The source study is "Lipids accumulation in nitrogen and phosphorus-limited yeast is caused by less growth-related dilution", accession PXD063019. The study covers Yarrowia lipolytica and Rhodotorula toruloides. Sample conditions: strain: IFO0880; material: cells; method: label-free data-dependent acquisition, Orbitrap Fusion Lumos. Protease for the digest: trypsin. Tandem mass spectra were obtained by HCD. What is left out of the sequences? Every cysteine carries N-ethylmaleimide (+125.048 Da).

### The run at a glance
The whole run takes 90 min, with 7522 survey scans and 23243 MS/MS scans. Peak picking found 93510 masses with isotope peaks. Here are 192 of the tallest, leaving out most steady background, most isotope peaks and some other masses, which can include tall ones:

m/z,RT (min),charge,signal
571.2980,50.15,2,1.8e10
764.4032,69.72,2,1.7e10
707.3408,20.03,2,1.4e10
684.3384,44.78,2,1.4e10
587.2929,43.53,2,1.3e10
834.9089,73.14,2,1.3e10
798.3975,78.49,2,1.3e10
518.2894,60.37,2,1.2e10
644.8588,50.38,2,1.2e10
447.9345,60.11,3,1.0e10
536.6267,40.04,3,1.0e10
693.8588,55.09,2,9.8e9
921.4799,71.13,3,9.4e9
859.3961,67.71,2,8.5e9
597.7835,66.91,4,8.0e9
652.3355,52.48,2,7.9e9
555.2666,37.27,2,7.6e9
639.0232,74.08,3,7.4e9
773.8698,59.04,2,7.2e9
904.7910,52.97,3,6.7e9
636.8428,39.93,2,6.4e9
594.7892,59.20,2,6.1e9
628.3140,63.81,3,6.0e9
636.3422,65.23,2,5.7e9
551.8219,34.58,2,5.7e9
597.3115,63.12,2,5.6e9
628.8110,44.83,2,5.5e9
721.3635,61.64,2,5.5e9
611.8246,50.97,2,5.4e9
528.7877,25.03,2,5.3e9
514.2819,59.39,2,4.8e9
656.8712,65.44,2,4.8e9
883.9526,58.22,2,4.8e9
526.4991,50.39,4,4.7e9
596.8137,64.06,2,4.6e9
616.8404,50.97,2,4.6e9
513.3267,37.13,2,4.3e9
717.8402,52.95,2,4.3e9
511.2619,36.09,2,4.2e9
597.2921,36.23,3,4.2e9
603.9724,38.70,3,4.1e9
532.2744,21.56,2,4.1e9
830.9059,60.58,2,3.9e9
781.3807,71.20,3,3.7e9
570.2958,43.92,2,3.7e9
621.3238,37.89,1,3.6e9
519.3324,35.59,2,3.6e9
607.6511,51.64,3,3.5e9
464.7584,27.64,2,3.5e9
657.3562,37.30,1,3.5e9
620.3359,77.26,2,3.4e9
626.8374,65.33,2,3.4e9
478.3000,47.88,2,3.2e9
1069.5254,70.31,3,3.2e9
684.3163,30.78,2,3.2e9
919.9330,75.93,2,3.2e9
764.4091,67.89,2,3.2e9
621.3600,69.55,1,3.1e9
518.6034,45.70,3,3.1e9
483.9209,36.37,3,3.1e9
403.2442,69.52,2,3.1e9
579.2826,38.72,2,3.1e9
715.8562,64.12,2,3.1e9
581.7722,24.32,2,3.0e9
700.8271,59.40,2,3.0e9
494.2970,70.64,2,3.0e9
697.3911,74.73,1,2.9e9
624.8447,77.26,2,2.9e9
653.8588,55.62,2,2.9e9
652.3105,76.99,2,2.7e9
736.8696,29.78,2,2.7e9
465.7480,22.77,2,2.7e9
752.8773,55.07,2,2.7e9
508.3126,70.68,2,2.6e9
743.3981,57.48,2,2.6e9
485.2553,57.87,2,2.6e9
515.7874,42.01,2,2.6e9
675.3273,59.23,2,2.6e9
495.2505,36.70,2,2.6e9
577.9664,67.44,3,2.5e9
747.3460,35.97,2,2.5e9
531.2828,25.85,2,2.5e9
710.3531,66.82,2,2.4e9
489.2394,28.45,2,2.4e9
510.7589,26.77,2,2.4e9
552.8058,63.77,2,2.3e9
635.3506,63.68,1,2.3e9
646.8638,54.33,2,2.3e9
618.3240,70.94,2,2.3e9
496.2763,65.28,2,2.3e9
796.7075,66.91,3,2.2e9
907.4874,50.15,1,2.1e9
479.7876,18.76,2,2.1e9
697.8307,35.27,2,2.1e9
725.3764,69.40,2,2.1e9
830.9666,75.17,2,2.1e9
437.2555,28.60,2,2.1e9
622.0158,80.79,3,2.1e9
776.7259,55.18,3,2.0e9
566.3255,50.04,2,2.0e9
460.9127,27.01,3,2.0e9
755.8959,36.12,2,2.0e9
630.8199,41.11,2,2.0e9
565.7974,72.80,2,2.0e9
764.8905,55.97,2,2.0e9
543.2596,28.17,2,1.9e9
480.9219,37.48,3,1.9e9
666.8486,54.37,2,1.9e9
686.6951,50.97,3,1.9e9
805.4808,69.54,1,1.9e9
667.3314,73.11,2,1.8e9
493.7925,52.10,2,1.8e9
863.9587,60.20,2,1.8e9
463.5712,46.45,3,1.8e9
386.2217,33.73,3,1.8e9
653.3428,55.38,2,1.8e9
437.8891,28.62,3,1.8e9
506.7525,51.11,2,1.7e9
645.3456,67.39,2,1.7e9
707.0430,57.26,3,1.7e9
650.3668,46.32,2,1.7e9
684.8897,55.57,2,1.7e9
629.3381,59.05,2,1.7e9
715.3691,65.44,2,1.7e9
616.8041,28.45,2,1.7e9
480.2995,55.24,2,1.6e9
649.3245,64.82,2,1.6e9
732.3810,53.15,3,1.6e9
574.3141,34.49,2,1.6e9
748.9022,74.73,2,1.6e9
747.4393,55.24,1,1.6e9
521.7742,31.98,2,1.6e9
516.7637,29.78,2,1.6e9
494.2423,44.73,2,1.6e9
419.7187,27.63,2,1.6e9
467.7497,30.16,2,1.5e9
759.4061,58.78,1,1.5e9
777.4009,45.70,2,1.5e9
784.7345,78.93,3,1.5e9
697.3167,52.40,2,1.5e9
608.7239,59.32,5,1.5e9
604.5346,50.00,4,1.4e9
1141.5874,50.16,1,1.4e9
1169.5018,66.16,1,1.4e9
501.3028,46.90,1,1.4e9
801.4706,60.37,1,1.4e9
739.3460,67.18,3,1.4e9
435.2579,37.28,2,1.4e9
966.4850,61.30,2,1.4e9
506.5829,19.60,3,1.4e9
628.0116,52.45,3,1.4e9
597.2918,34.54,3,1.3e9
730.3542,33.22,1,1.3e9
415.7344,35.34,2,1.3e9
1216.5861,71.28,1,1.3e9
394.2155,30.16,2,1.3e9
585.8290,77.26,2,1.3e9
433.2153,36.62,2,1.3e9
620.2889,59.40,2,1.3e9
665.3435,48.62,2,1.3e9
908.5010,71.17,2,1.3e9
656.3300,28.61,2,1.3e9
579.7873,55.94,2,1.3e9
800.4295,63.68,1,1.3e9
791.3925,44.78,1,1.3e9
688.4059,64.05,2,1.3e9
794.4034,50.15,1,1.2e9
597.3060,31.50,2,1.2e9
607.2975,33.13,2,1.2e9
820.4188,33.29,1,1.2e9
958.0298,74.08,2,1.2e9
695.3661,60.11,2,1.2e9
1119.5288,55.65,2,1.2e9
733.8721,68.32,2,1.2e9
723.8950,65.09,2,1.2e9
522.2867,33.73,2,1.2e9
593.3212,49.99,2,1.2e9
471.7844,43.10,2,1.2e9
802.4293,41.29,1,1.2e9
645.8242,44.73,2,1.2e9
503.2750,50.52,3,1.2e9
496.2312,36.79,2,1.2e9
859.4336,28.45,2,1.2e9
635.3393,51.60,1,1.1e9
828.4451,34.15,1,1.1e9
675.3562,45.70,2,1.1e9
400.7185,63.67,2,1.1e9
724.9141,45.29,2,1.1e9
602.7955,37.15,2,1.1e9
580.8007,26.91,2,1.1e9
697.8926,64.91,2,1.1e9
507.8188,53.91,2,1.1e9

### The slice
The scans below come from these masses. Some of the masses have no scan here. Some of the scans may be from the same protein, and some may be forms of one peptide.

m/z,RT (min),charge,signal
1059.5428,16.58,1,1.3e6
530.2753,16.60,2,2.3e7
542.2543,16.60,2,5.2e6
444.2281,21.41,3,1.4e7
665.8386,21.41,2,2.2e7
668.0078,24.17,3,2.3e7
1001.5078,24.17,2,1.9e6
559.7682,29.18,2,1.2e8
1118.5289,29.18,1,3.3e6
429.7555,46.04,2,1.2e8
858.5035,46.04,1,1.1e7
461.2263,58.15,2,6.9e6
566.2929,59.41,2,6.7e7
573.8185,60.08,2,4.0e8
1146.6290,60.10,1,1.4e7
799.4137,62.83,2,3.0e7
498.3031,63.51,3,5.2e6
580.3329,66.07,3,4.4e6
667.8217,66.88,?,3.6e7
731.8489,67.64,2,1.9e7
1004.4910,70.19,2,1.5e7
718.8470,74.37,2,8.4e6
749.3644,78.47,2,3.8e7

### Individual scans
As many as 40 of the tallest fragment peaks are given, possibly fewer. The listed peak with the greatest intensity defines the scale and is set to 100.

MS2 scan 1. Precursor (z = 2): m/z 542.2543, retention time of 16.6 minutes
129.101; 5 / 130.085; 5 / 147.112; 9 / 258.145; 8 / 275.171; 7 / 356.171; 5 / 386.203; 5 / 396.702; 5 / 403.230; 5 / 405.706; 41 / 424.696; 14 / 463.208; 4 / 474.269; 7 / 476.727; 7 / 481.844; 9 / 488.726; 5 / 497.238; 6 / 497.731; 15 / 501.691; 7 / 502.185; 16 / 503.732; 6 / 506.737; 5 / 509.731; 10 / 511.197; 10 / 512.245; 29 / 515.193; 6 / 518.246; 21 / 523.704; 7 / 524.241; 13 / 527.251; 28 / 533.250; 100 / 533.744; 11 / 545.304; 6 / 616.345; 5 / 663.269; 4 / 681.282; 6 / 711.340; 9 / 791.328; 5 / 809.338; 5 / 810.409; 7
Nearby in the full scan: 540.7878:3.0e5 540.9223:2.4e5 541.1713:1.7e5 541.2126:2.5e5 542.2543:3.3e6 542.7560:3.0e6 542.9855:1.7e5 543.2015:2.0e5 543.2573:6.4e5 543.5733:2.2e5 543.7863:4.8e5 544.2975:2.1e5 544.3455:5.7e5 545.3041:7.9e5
Ions assigned: -
Shortlist: not identified

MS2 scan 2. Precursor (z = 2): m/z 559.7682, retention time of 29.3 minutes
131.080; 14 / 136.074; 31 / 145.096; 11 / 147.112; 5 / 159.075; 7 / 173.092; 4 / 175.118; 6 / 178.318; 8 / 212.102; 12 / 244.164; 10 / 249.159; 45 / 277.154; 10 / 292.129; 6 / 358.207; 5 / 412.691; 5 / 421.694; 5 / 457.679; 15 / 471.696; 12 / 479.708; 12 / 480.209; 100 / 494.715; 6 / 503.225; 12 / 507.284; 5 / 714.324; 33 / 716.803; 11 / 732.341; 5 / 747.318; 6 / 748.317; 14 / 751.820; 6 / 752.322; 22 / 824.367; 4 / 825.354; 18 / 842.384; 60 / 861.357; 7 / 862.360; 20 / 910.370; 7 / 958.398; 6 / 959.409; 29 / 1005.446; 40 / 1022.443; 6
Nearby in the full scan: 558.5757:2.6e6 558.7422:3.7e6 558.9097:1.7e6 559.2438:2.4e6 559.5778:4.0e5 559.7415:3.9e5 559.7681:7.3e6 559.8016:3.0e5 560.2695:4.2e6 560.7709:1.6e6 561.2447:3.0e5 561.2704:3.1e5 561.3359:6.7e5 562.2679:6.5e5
Ions assigned: {"147.11": "y1 +K", "244.16": "y2 +P", "358.21": "y3 +N", "714.32": "y5 +CQ", "842.38": "y6 +Q", "421.69": "y6 2+", "1005.45": "y7 +Y", "503.23": "y7 2+", "277.15": "b2 +IY", "825.35": "y6-NH3", "494.72": "y7-NH3 2+", "249.16": "a2", "212.10": "internal NP", "292.13": "internal YQ", "136.07": "Imm-Y"}
Shortlist:
  IYQCQNPK | 99%
Source protein: Eukaryotic translation initiation factor 2 subunit gamma (FGENESH: predicted gene_11.65, A0A061B552)

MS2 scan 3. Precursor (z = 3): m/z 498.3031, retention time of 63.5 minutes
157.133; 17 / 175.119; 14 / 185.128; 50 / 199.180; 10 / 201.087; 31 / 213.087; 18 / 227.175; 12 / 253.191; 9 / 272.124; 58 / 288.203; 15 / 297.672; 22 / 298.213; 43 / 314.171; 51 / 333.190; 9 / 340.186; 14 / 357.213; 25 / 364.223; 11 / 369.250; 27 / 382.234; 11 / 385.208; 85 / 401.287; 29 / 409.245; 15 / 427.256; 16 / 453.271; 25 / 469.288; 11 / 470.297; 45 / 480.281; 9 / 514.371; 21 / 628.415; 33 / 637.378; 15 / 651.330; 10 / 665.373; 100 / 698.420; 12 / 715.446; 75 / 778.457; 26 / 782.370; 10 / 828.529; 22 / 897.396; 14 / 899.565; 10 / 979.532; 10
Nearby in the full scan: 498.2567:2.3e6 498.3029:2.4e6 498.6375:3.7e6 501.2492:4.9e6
Ions assigned: {"175.12": "y1 +R", "288.20": "y2 +L", "401.29": "y3 +I", "514.37": "y4 +L", "628.42": "y5 +N", "715.45": "y6 +S", "828.53": "y7 +L", "899.57": "y8 +A", "297.67": "b6 2+", "665.37": "b7 +A", "333.19": "b7 2+", "778.46": "b8 +L", "979.53": "b10 +SN", "698.42": "y6-NH3", "637.38": "a7"}
Shortlist:
  RPTAAPALSNLILR | 99%
Source protein: BY PROTMAP: gi|472587499|gb|EMS24995.1| mitochondrial protein [Rhodosporidium toruloides NP11] gi|647398548|emb|CDR42565.1| RHTO0S07e01288g1_1 [Rhodosporidium toruloides] (FGENESH: predicted gene_12.51, A0A0K3CNI4)

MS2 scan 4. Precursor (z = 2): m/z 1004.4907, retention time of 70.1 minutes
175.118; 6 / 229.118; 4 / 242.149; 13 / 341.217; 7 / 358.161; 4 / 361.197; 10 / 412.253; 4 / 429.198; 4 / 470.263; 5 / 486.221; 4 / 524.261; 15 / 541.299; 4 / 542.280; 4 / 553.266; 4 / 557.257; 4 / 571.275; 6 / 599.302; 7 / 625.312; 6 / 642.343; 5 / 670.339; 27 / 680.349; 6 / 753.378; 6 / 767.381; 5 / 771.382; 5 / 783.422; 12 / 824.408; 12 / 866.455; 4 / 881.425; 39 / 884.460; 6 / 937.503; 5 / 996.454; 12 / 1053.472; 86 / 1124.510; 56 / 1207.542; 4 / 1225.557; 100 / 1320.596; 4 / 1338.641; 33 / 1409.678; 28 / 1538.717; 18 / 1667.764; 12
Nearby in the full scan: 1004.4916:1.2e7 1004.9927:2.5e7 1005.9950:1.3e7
Ions assigned: {"175.12": "y1 +R", "361.20": "y2 +W", "524.26": "y3 +Y", "680.35": "y5 +GV", "767.38": "y6 +S", "824.41": "y7 +G", "881.43": "y8 +G", "996.45": "y9 +D", "1053.47": "y10 +G", "1124.51": "y11 +A", "1225.56": "y12 +T", "1338.64": "y13 +I", "1409.68": "y14 +A", "1538.72": "y15 +E", "1667.76": "y16 +E", "242.15": "b3 +GAI", "341.22": "b4 +V", "470.26": "b5 +E", "599.30": "b6 +E", "670.34": "b7 +A", "783.42": "b8 +I", "1207.54": "y12-H2O", "866.46": "b9-H2O", "937.50": "b10-H2O", "642.34": "a7", "229.12": "internal VE", "358.16": "internal VEE", "429.20": "internal VEEA"}
Shortlist:
  GAIVEEAITAGDGGSGVYWR | 99%
Source protein: BY PROTMAP: gi|472587499|gb|EMS24995.1| mitochondrial protein [Rhodosporidium toruloides NP11] gi|647398548|emb|CDR42565.1| RHTO0S07e01288g1_1 [Rhodosporidium toruloides] (FGENESH: predicted gene_12.51, A0A0K3CNI4)

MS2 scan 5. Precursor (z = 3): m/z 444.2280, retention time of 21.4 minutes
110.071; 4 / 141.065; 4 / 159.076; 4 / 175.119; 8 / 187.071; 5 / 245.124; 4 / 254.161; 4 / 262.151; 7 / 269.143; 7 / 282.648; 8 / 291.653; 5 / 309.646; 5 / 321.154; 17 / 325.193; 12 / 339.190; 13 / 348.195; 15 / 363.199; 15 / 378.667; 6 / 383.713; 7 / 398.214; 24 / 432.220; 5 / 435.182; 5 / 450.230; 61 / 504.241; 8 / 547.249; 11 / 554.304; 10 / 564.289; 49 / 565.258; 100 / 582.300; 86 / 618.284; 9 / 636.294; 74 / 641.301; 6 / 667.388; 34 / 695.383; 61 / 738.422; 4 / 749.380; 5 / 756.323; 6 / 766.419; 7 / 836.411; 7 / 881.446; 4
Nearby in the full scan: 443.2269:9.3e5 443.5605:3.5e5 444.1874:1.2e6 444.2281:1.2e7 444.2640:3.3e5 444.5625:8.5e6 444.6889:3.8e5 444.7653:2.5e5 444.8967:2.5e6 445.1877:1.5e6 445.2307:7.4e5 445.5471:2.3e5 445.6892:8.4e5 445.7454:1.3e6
Ions assigned: {"175.12": "y1 +R", "262.15": "y2 +S", "363.20": "y3 +T", "450.23": "y4 +S", "565.26": "y5 +D", "636.29": "y6 +A", "749.38": "y7 +L", "836.41": "y8 +S", "254.16": "b2 +RP", "398.21": "b4 +SG", "582.30": "b6 +PS", "291.65": "b6 2+", "695.38": "b7 +L", "348.20": "b7 2+", "766.42": "b8 +A", "383.71": "b8 2+", "881.45": "b9 +D", "245.12": "y2-NH3", "432.22": "y4-H2O", "547.25": "y5-H2O", "618.28": "y6-H2O", "309.65": "y6-H2O 2+", "564.29": "b6-H2O", "282.65": "b6-H2O 2+", "339.19": "b7-H2O 2+", "554.30": "a6", "667.39": "a7", "738.42": "a8", "159.08": "internal AD-CO", "187.07": "internal AD"}
Shortlist:
  RPSGPSLADSTSR | 99%
Source protein: BY PROTMAP: gi|472587984|gb|EMS25480.1| Exocyst complex, component Exoc1 [Rhodosporidium toruloides NP11] gi|647401513|emb|CDR47803.1| RHTO0S15e02168g1_1 [Rhodosporidium toruloides] (FGENESH: predicted gene_7.444, A0A0K3CGY4)

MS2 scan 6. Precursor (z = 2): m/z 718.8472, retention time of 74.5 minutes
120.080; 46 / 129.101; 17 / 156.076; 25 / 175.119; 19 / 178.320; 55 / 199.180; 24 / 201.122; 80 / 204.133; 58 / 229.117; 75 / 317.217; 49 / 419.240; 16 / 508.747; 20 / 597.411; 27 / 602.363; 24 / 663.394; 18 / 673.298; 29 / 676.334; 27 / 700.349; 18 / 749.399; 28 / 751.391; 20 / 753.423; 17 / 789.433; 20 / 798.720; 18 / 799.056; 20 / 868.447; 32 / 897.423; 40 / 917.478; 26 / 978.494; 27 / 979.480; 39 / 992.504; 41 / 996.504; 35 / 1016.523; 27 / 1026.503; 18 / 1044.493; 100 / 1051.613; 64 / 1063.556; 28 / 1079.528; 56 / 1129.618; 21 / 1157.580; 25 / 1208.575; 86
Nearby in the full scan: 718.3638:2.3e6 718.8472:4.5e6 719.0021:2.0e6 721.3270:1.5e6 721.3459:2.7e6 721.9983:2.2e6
Ions assigned: {"204.13": "y2 +GK", "317.22": "y3 +L", "602.36": "y5 +WV", "749.40": "y6 +M[Oxidation]", "992.50": "y8 +GW", "1079.53": "y9 +S", "1208.58": "y10 +E", "229.12": "b2 +VE", "129.10": "y1-H2O", "201.12": "a2"}
Shortlist:
  VEESGWM[Oxidation]WVLGK | 99%
Source protein: BY PROTMAP: gi|472587499|gb|EMS24995.1| mitochondrial protein [Rhodosporidium toruloides NP11] gi|647398548|emb|CDR42565.1| RHTO0S07e01288g1_1 [Rhodosporidium toruloides] (FGENESH: predicted gene_12.51, A0A0K3CNI4)

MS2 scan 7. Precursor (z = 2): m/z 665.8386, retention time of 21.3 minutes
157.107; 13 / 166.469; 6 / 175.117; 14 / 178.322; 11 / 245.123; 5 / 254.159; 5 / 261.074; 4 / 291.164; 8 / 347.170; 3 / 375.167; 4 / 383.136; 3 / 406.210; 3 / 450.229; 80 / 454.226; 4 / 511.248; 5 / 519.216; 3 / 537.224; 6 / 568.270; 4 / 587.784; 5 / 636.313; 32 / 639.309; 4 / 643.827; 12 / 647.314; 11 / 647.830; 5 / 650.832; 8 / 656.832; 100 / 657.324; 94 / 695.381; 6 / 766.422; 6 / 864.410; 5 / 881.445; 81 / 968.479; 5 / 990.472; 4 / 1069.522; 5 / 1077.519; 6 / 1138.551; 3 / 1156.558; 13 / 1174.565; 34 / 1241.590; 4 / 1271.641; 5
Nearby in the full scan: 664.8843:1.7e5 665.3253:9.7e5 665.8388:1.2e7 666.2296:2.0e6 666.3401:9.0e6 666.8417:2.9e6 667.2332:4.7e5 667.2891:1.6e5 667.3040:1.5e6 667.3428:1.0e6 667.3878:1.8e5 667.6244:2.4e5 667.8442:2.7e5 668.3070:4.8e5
The same neutral mass as scan 5, at another charge and at about the same time. Shared peaks include that scan's b2, b7, b8, b9, y1 and y4.
Ions assigned: {"175.12": "y1 +R", "450.23": "y4 +STS", "990.47": "y10", "1077.52": "y11 +S", "1174.57": "y12 +P", "587.78": "y12 2+", "254.16": "b2 +RP", "695.38": "b7", "766.42": "b8 +A", "881.45": "b9 +D", "968.48": "b10 +S", "1069.52": "b11 +T", "1156.56": "b12 +S", "157.11": "y1-H2O", "245.12": "y2-NH3", "864.41": "b9-NH3", "1138.55": "b12-H2O", "656.83": "precursor-H2O 2+", "657.32": "precursor-NH3 2+"}
Shortlist:
  RPSGPSLADSTSR | 99%
Source protein: BY PROTMAP: gi|472587984|gb|EMS25480.1| Exocyst complex, component Exoc1 [Rhodosporidium toruloides NP11] gi|647401513|emb|CDR47803.1| RHTO0S15e02168g1_1 [Rhodosporidium toruloides] (FGENESH: predicted gene_7.444, A0A0K3CGY4)

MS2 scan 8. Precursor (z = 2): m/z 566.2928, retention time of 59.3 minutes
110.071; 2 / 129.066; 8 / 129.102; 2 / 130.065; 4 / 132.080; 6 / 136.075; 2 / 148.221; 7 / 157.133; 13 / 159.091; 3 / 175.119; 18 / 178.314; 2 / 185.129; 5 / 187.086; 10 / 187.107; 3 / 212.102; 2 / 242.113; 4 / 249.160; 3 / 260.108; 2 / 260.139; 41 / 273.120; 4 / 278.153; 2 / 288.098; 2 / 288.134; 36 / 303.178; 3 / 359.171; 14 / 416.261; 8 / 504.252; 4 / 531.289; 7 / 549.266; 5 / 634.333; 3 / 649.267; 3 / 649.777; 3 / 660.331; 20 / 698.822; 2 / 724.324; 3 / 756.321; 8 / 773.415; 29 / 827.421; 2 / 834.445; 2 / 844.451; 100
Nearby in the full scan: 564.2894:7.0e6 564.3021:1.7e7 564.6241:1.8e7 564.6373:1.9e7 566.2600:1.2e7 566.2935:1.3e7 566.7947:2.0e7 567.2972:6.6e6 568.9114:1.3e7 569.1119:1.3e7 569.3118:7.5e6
Ions assigned: {"175.12": "y1 +R", "303.18": "y2 +Q", "416.26": "y3 +L", "531.29": "y4 +D", "660.33": "y5 +E", "773.42": "y6 +L", "844.45": "y7 +A", "288.13": "b2 +TW", "359.17": "b3 +A", "827.42": "y7-NH3", "260.14": "a2", "157.13": "internal AL-CO", "185.13": "internal AL", "159.09": "Imm-W"}
Shortlist:
  TWALEDLQR | 99%
Source protein: BY PROTMAP: gi|472587984|gb|EMS25480.1| Exocyst complex, component Exoc1 [Rhodosporidium toruloides NP11] gi|647401513|emb|CDR47803.1| RHTO0S15e02168g1_1 [Rhodosporidium toruloides] (FGENESH: predicted gene_7.444, A0A0K3CGY4)

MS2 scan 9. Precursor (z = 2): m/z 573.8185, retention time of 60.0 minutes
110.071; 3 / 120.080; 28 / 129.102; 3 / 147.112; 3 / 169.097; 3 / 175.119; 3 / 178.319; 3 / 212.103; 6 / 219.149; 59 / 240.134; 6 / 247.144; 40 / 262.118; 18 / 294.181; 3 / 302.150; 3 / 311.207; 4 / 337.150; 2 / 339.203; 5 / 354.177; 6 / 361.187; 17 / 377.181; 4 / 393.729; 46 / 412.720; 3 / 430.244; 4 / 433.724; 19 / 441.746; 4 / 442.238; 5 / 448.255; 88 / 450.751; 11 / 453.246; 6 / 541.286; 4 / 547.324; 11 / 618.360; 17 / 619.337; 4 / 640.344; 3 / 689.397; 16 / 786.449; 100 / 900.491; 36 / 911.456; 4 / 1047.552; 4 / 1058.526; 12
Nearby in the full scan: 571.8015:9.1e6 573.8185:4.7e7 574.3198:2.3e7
Ions assigned: {"147.11": "y1 +K", "294.18": "y2 +F", "448.26": "y4 +PG", "547.32": "y5 +V", "618.36": "y6 +A", "689.40": "y7 +A", "786.45": "y8 +P", "393.73": "y8 2+", "900.49": "y9 +N", "450.75": "y9 2+", "1047.55": "y10 +F", "247.14": "b2 +VF", "361.19": "b3 +N", "129.10": "y1-H2O", "430.24": "y4-H2O", "442.24": "y9-NH3 2+", "219.15": "a2", "169.10": "internal PA", "212.10": "internal NP", "240.13": "internal PAA", "262.12": "internal FN", "302.15": "internal PGF", "339.20": "internal PAAV", "354.18": "internal NPAA", "120.08": "Imm-F"}
Shortlist:
  VFNPAAVPGFK | 99%
Source protein: MICOS complex subunit MIC10 (RHTO0S_11e02564g, A0A061B6T0)

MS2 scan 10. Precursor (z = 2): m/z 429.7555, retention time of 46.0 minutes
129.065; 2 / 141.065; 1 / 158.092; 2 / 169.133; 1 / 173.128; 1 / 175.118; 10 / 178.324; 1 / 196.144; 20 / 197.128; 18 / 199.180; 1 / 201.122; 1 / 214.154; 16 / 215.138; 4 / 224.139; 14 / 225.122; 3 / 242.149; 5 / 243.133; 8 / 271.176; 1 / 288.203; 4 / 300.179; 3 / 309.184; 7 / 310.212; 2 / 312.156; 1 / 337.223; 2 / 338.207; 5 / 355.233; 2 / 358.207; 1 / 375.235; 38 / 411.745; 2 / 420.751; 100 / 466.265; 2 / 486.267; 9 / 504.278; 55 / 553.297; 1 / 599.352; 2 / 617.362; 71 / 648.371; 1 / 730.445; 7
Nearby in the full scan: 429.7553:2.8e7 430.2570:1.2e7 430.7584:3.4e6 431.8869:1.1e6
Ions assigned: {"175.12": "y1 +R", "288.20": "y2 +L", "375.24": "y3 +S", "504.28": "y4 +E", "617.36": "y5 +L", "309.18": "y5 2+", "730.45": "y6 +L", "242.15": "b2 +QL", "355.23": "b3 +L", "158.09": "y1-NH3", "271.18": "y2-NH3", "358.21": "y3-NH3", "486.27": "y4-H2O", "599.35": "y5-H2O", "300.18": "y5-H2O 2+", "224.14": "b2-H2O", "225.12": "b2-NH3", "337.22": "b3-H2O", "338.21": "b3-NH3", "466.27": "b4-H2O", "553.30": "b5-H2O", "214.15": "a2", "420.75": "precursor-H2O 2+", "173.13": "internal SL-CO", "201.12": "internal SL", "215.14": "internal LE-CO", "243.13": "internal LE"}
Shortlist:
  QLLESLR | 95%
Source protein: BY PROTMAP: gi|342319567|gb|EGU11514.1| Signal transducer [Rhodotorula glutinis ATCC 204091] (FGENESH: predicted gene_6.25, A0A0K3CF94)

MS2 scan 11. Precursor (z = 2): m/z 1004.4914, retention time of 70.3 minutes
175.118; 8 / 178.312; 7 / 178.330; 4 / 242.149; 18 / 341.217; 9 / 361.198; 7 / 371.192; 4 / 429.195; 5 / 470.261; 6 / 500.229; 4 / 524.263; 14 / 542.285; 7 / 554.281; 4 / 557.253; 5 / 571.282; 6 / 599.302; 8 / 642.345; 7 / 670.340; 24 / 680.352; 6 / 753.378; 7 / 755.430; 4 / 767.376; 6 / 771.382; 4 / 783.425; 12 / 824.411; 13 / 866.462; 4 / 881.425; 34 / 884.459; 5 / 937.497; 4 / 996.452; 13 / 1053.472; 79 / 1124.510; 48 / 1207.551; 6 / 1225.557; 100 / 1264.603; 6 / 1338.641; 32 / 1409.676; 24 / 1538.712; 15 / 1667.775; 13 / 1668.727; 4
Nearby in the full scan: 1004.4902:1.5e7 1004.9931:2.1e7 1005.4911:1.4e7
The same precursor as scan 4 and at about the same time. Shared peaks include scan 4's y9, y10, y11, y12, y13, y14, y15 and y16.
Ions assigned: {"175.12": "y1 +R", "361.20": "y2 +W", "524.26": "y3 +Y", "680.35": "y5 +GV", "767.38": "y6 +S", "824.41": "y7 +G", "881.43": "y8 +G", "996.45": "y9 +D", "1053.47": "y10 +G", "1124.51": "y11 +A", "1225.56": "y12 +T", "1338.64": "y13 +I", "1409.68": "y14 +A", "1538.71": "y15 +E", "1667.78": "y16 +E", "242.15": "b3 +GAI", "341.22": "b4 +V", "470.26": "b5 +E", "599.30": "b6 +E", "670.34": "b7 +A", "783.43": "b8 +I", "884.46": "b9 +T", "1207.55": "y12-H2O", "866.46": "b9-H2O", "937.50": "b10-H2O", "642.35": "a7", "755.43": "a8", "429.20": "internal VEEA"}
Shortlist:
  GAIVEEAITAGDGGSGVYWR | 99%
Source protein: BY PROTMAP: gi|472587499|gb|EMS24995.1| mitochondrial protein [Rhodosporidium toruloides NP11] gi|647398548|emb|CDR42565.1| RHTO0S07e01288g1_1 [Rhodosporidium toruloides] (FGENESH: predicted gene_12.51, A0A0K3CNI4)

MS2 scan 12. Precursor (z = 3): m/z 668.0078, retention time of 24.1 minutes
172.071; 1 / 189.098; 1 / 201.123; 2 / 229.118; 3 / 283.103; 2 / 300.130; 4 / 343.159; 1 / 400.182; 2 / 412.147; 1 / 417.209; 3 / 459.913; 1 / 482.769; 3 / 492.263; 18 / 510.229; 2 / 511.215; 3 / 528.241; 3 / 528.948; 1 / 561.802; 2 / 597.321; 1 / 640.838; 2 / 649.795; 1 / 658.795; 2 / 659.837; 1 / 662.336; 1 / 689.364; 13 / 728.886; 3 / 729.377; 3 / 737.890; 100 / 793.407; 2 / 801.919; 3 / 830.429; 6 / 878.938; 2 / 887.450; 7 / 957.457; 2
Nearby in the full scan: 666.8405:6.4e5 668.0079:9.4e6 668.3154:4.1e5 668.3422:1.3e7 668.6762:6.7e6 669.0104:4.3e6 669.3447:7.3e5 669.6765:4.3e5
Ions assigned: {"482.77": "y9 2+", "561.80": "y11 2+ +SA", "597.32": "y12 2+ +A", "640.84": "y13 2+ +S", "689.36": "y14 2+ +P", "737.89": "y15 2+ +P", "801.92": "y16 2+ +Q", "830.43": "y17 2+ +G", "887.45": "y18 2+ +N", "229.12": "b2 +VE", "343.16": "b3 +N", "400.18": "b4 +G", "528.24": "b5 +Q", "728.89": "y15-H2O 2+", "729.38": "y15-NH3 2+", "793.41": "y16-NH3 2+", "878.94": "y18-NH3 2+", "510.23": "b5-H2O", "511.22": "b5-NH3", "201.12": "a2", "662.34": "precursor-NH3 3+", "172.07": "internal NG", "300.13": "internal NGQ"}
Shortlist:
  VENGQPPSASAPPPRPSASR | 90%
Source protein: BY PROTMAP: gi|472587984|gb|EMS25480.1| Exocyst complex, component Exoc1 [Rhodosporidium toruloides NP11] gi|647401513|emb|CDR47803.1| RHTO0S15e02168g1_1 [Rhodosporidium toruloides] (FGENESH: predicted gene_7.444, A0A0K3CGY4)

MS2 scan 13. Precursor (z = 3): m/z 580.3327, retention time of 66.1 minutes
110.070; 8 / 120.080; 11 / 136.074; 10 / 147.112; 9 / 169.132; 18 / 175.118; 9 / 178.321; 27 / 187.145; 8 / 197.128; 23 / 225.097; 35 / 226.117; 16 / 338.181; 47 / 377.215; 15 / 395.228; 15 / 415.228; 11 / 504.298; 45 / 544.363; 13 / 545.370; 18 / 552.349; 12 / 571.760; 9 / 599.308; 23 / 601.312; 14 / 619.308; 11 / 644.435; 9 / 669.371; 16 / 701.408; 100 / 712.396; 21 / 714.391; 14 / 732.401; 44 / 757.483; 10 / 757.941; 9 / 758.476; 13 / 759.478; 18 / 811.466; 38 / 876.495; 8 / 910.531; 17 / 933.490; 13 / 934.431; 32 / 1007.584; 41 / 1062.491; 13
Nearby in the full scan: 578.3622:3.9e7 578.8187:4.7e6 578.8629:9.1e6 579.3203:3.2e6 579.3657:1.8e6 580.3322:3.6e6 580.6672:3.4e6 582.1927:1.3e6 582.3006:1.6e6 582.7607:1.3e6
Ions assigned: {"147.11": "y1 +K", "599.31": "y5", "712.40": "y6 +L", "811.47": "y7 +V", "910.53": "y8 +V", "1007.58": "y9 +P", "504.30": "y9 2+", "701.41": "y13 2+", "757.94": "y14 2+ +L", "225.10": "b2 +SH", "338.18": "b3 +L", "619.31": "b6 +PPS", "732.40": "b7 +L", "415.23": "b8 2+ +P", "601.31": "b6-H2O", "714.39": "b7-H2O", "169.13": "internal PV-CO", "197.13": "internal PV", "395.23": "internal LPPS", "110.07": "Imm-H"}
Shortlist:
  SHLPPSLPVVLSHLDK | 99%
Source protein: 2-(3-amino-3-carboxypropyl)histidine synthase subunit 2 (FGENESH: predicted gene_3.567, A0A0K3CCG8)

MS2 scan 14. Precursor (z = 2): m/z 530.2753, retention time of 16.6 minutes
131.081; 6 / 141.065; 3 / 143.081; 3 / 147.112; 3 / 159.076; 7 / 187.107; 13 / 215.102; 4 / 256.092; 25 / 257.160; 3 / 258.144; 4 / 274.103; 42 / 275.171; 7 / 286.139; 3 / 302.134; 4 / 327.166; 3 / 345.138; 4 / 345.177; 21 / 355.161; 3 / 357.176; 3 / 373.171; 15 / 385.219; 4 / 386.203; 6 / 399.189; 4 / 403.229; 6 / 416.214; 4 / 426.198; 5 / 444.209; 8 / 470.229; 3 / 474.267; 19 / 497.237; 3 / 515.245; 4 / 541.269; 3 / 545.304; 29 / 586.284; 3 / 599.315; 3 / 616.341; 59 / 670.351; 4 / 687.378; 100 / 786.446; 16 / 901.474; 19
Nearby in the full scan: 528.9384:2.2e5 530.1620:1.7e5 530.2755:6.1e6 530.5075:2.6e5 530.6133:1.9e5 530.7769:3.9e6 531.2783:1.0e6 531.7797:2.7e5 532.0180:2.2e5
Ions assigned: {"147.11": "y1 +K", "275.17": "y2 +Q", "403.23": "y3 +Q", "474.27": "y4 +A", "545.30": "y5 +A", "616.34": "y6 +A", "687.38": "y7 +A", "786.45": "y8 +V", "901.47": "y9 +D", "159.08": "b2 +AS", "274.10": "b3 +D", "373.17": "b4 +V", "444.21": "b5 +A", "515.25": "b6 +A", "586.28": "b7 +A", "257.16": "y2-H2O", "258.14": "y2-NH3", "385.22": "y3-H2O", "386.20": "y3-NH3", "599.32": "y6-NH3", "670.35": "y7-NH3", "141.07": "b2-H2O", "256.09": "b3-H2O", "355.16": "b4-H2O", "426.20": "b5-H2O", "497.24": "b6-H2O", "131.08": "a2", "345.18": "a4", "416.21": "a5", "143.08": "internal AA", "187.11": "internal DV-CO", "215.10": "internal DV", "286.14": "internal DVA", "302.13": "internal SDV", "357.18": "internal DVAA"}
Shortlist:
  ASDVAAAAQQK | 99%
Source protein: MICOS complex subunit MIC10 (RHTO0S_11e02564g, A0A061B6T0)

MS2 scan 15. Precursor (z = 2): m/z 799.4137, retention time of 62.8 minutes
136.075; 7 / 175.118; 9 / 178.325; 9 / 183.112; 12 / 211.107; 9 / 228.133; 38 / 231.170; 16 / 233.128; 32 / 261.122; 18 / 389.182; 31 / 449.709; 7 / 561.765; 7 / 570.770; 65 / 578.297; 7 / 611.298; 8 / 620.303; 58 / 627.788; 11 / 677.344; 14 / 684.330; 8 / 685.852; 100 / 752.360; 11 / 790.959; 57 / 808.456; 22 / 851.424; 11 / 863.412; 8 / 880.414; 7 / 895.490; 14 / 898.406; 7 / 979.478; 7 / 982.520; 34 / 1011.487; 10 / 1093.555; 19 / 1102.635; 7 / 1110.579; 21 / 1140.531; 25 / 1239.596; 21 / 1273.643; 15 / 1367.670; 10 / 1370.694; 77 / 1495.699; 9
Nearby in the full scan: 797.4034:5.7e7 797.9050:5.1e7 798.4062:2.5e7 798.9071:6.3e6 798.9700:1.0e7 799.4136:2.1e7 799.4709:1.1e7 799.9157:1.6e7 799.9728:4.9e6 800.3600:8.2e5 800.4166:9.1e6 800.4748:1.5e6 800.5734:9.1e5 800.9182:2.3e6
Ions assigned: -
Shortlist: not identified

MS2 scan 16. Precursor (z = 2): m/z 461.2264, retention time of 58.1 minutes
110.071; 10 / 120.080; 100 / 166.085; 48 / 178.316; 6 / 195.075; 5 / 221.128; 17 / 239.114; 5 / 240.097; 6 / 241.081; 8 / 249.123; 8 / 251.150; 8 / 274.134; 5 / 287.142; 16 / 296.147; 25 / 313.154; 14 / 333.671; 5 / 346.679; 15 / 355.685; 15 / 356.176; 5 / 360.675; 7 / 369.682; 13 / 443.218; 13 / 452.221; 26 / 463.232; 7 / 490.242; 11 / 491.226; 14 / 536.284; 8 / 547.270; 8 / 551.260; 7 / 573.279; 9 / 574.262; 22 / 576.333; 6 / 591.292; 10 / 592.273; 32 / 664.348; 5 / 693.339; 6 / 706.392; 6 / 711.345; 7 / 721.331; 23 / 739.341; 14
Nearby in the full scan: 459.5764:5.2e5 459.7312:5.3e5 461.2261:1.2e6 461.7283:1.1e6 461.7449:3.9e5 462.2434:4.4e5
Ions assigned: {"166.09": "y1 +F", "313.15": "y2 +F", "551.26": "y4 +HT", "664.35": "y5 +I", "240.10": "b2-H2O", "241.08": "b2-NH3", "490.24": "b4-H2O", "491.23": "b4-NH3", "591.29": "b5-H2O", "592.27": "b5-NH3", "296.15": "b5-H2O 2+", "739.34": "b6-NH3", "369.68": "b6-H2O 2+", "452.22": "precursor-H2O 2+", "221.13": "internal TF-CO", "239.11": "internal HT", "249.12": "internal TF", "251.15": "internal IH", "110.07": "Imm-H", "120.08": "Imm-F"}
Shortlist:
  QEIHTFF | 98%
Source protein: BY PROTMAP: gi|472587984|gb|EMS25480.1| Exocyst complex, component Exoc1 [Rhodosporidium toruloides NP11] gi|647401513|emb|CDR47803.1| RHTO0S15e02168g1_1 [Rhodosporidium toruloides] (FGENESH: predicted gene_7.444, A0A0K3CGY4)

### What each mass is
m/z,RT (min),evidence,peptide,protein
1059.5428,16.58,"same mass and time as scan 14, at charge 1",ASDVAAAAQQK,MICOS complex subunit MIC10 (A0A061B6T0)
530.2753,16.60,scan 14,ASDVAAAAQQK,MICOS complex subunit MIC10 (A0A061B6T0)
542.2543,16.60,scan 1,unknown,-
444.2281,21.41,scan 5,RPSGPSLADSTSR,"BY PROTMAP: gi|472587984|gb|EMS25480.1| Exocyst complex, component Exoc1 [Rhodosporidium toruloides NP11] gi|647401513|emb|CDR47803.1| RHTO0S15e02168g1_1 [Rhodosporidium toruloides] (A0A0K3CGY4)"
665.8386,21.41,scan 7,RPSGPSLADSTSR,"BY PROTMAP: gi|472587984|gb|EMS25480.1| Exocyst complex, component Exoc1 [Rhodosporidium toruloides NP11] gi|647401513|emb|CDR47803.1| RHTO0S15e02168g1_1 [Rhodosporidium toruloides] (A0A0K3CGY4)"
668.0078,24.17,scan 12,VENGQPPSASAPPPRPSASR,"BY PROTMAP: gi|472587984|gb|EMS25480.1| Exocyst complex, component Exoc1 [Rhodosporidium toruloides NP11] gi|647401513|emb|CDR47803.1| RHTO0S15e02168g1_1 [Rhodosporidium toruloides] (A0A0K3CGY4)"
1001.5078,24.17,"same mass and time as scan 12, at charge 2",VENGQPPSASAPPPRPSASR,"BY PROTMAP: gi|472587984|gb|EMS25480.1| Exocyst complex, component Exoc1 [Rhodosporidium toruloides NP11] gi|647401513|emb|CDR47803.1| RHTO0S15e02168g1_1 [Rhodosporidium toruloides] (A0A0K3CGY4)"
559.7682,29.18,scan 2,IYQCQNPK,Eukaryotic translation initiation factor 2 subunit gamma (A0A061B552)
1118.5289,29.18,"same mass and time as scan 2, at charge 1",IYQCQNPK,Eukaryotic translation initiation factor 2 subunit gamma (A0A061B552)
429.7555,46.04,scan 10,QLLESLR,BY PROTMAP: gi|342319567|gb|EGU11514.1| Signal transducer [Rhodotorula glutinis ATCC 204091] (A0A0K3CF94)
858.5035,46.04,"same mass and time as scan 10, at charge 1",QLLESLR,BY PROTMAP: gi|342319567|gb|EGU11514.1| Signal transducer [Rhodotorula glutinis ATCC 204091] (A0A0K3CF94)
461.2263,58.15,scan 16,QEIHTFF,"BY PROTMAP: gi|472587984|gb|EMS25480.1| Exocyst complex, component Exoc1 [Rhodosporidium toruloides NP11] gi|647401513|emb|CDR47803.1| RHTO0S15e02168g1_1 [Rhodosporidium toruloides] (A0A0K3CGY4)"
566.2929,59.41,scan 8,TWALEDLQR,"BY PROTMAP: gi|472587984|gb|EMS25480.1| Exocyst complex, component Exoc1 [Rhodosporidium toruloides NP11] gi|647401513|emb|CDR47803.1| RHTO0S15e02168g1_1 [Rhodosporidium toruloides] (A0A0K3CGY4)"
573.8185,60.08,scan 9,VFNPAAVPGFK,MICOS complex subunit MIC10 (A0A061B6T0)
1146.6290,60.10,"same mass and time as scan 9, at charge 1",VFNPAAVPGFK,MICOS complex subunit MIC10 (A0A061B6T0)
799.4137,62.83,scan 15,unknown,-
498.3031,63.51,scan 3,RPTAAPALSNLILR,BY PROTMAP: gi|472587499|gb|EMS24995.1| mitochondrial protein [Rhodosporidium toruloides NP11] gi|647398548|emb|CDR42565.1| RHTO0S07e01288g1_1 [Rhodosporidium toruloides] (A0A0K3CNI4)
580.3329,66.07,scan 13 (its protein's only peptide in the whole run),SHLPPSLPVVLSHLDK,2-(3-amino-3-carboxypropyl)histidine synthase subunit 2 (A0A0K3CCG8) (rests on one peptide)
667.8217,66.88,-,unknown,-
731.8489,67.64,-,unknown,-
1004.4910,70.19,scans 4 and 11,GAIVEEAITAGDGGSGVYWR,BY PROTMAP: gi|472587499|gb|EMS24995.1| mitochondrial protein [Rhodosporidium toruloides NP11] gi|647398548|emb|CDR42565.1| RHTO0S07e01288g1_1 [Rhodosporidium toruloides] (A0A0K3CNI4)
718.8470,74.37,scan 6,VEESGWM[Oxidation]WVLGK,BY PROTMAP: gi|472587499|gb|EMS24995.1| mitochondrial protein [Rhodosporidium toruloides NP11] gi|647398548|emb|CDR42565.1| RHTO0S07e01288g1_1 [Rhodosporidium toruloides] (A0A0K3CNI4)
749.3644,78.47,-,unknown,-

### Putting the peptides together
- Scans 3, 4, 6 and 11: 3 peptides of BY PROTMAP: gi|472587499|gb|EMS24995.1| mitochondrial protein [Rhodosporidium toruloides NP11] gi|647398548|emb|CDR42565.1| RHTO0S07e01288g1_1 [Rhodosporidium toruloides] (FGENESH: predicted gene_12.51, A0A0K3CNI4). These scans cover residues 117-130, 216-227 and 664-683 of its 687 residues.
- Scans 5, 7, 8, 12 and 16: 4 peptides of BY PROTMAP: gi|472587984|gb|EMS25480.1| Exocyst complex, component Exoc1 [Rhodosporidium toruloides NP11] gi|647401513|emb|CDR47803.1| RHTO0S15e02168g1_1 [Rhodosporidium toruloides] (FGENESH: predicted gene_7.444, A0A0K3CGY4). These scans cover residues 77-85, 208-227, 269-281 and 1152-1158 of its 1164 residues.
- Scans 9 and 14: 2 peptides of MICOS complex subunit MIC10 (RHTO0S_11e02564g, A0A061B6T0). These scans cover residues 76-86 and 152-162 of its 195 residues.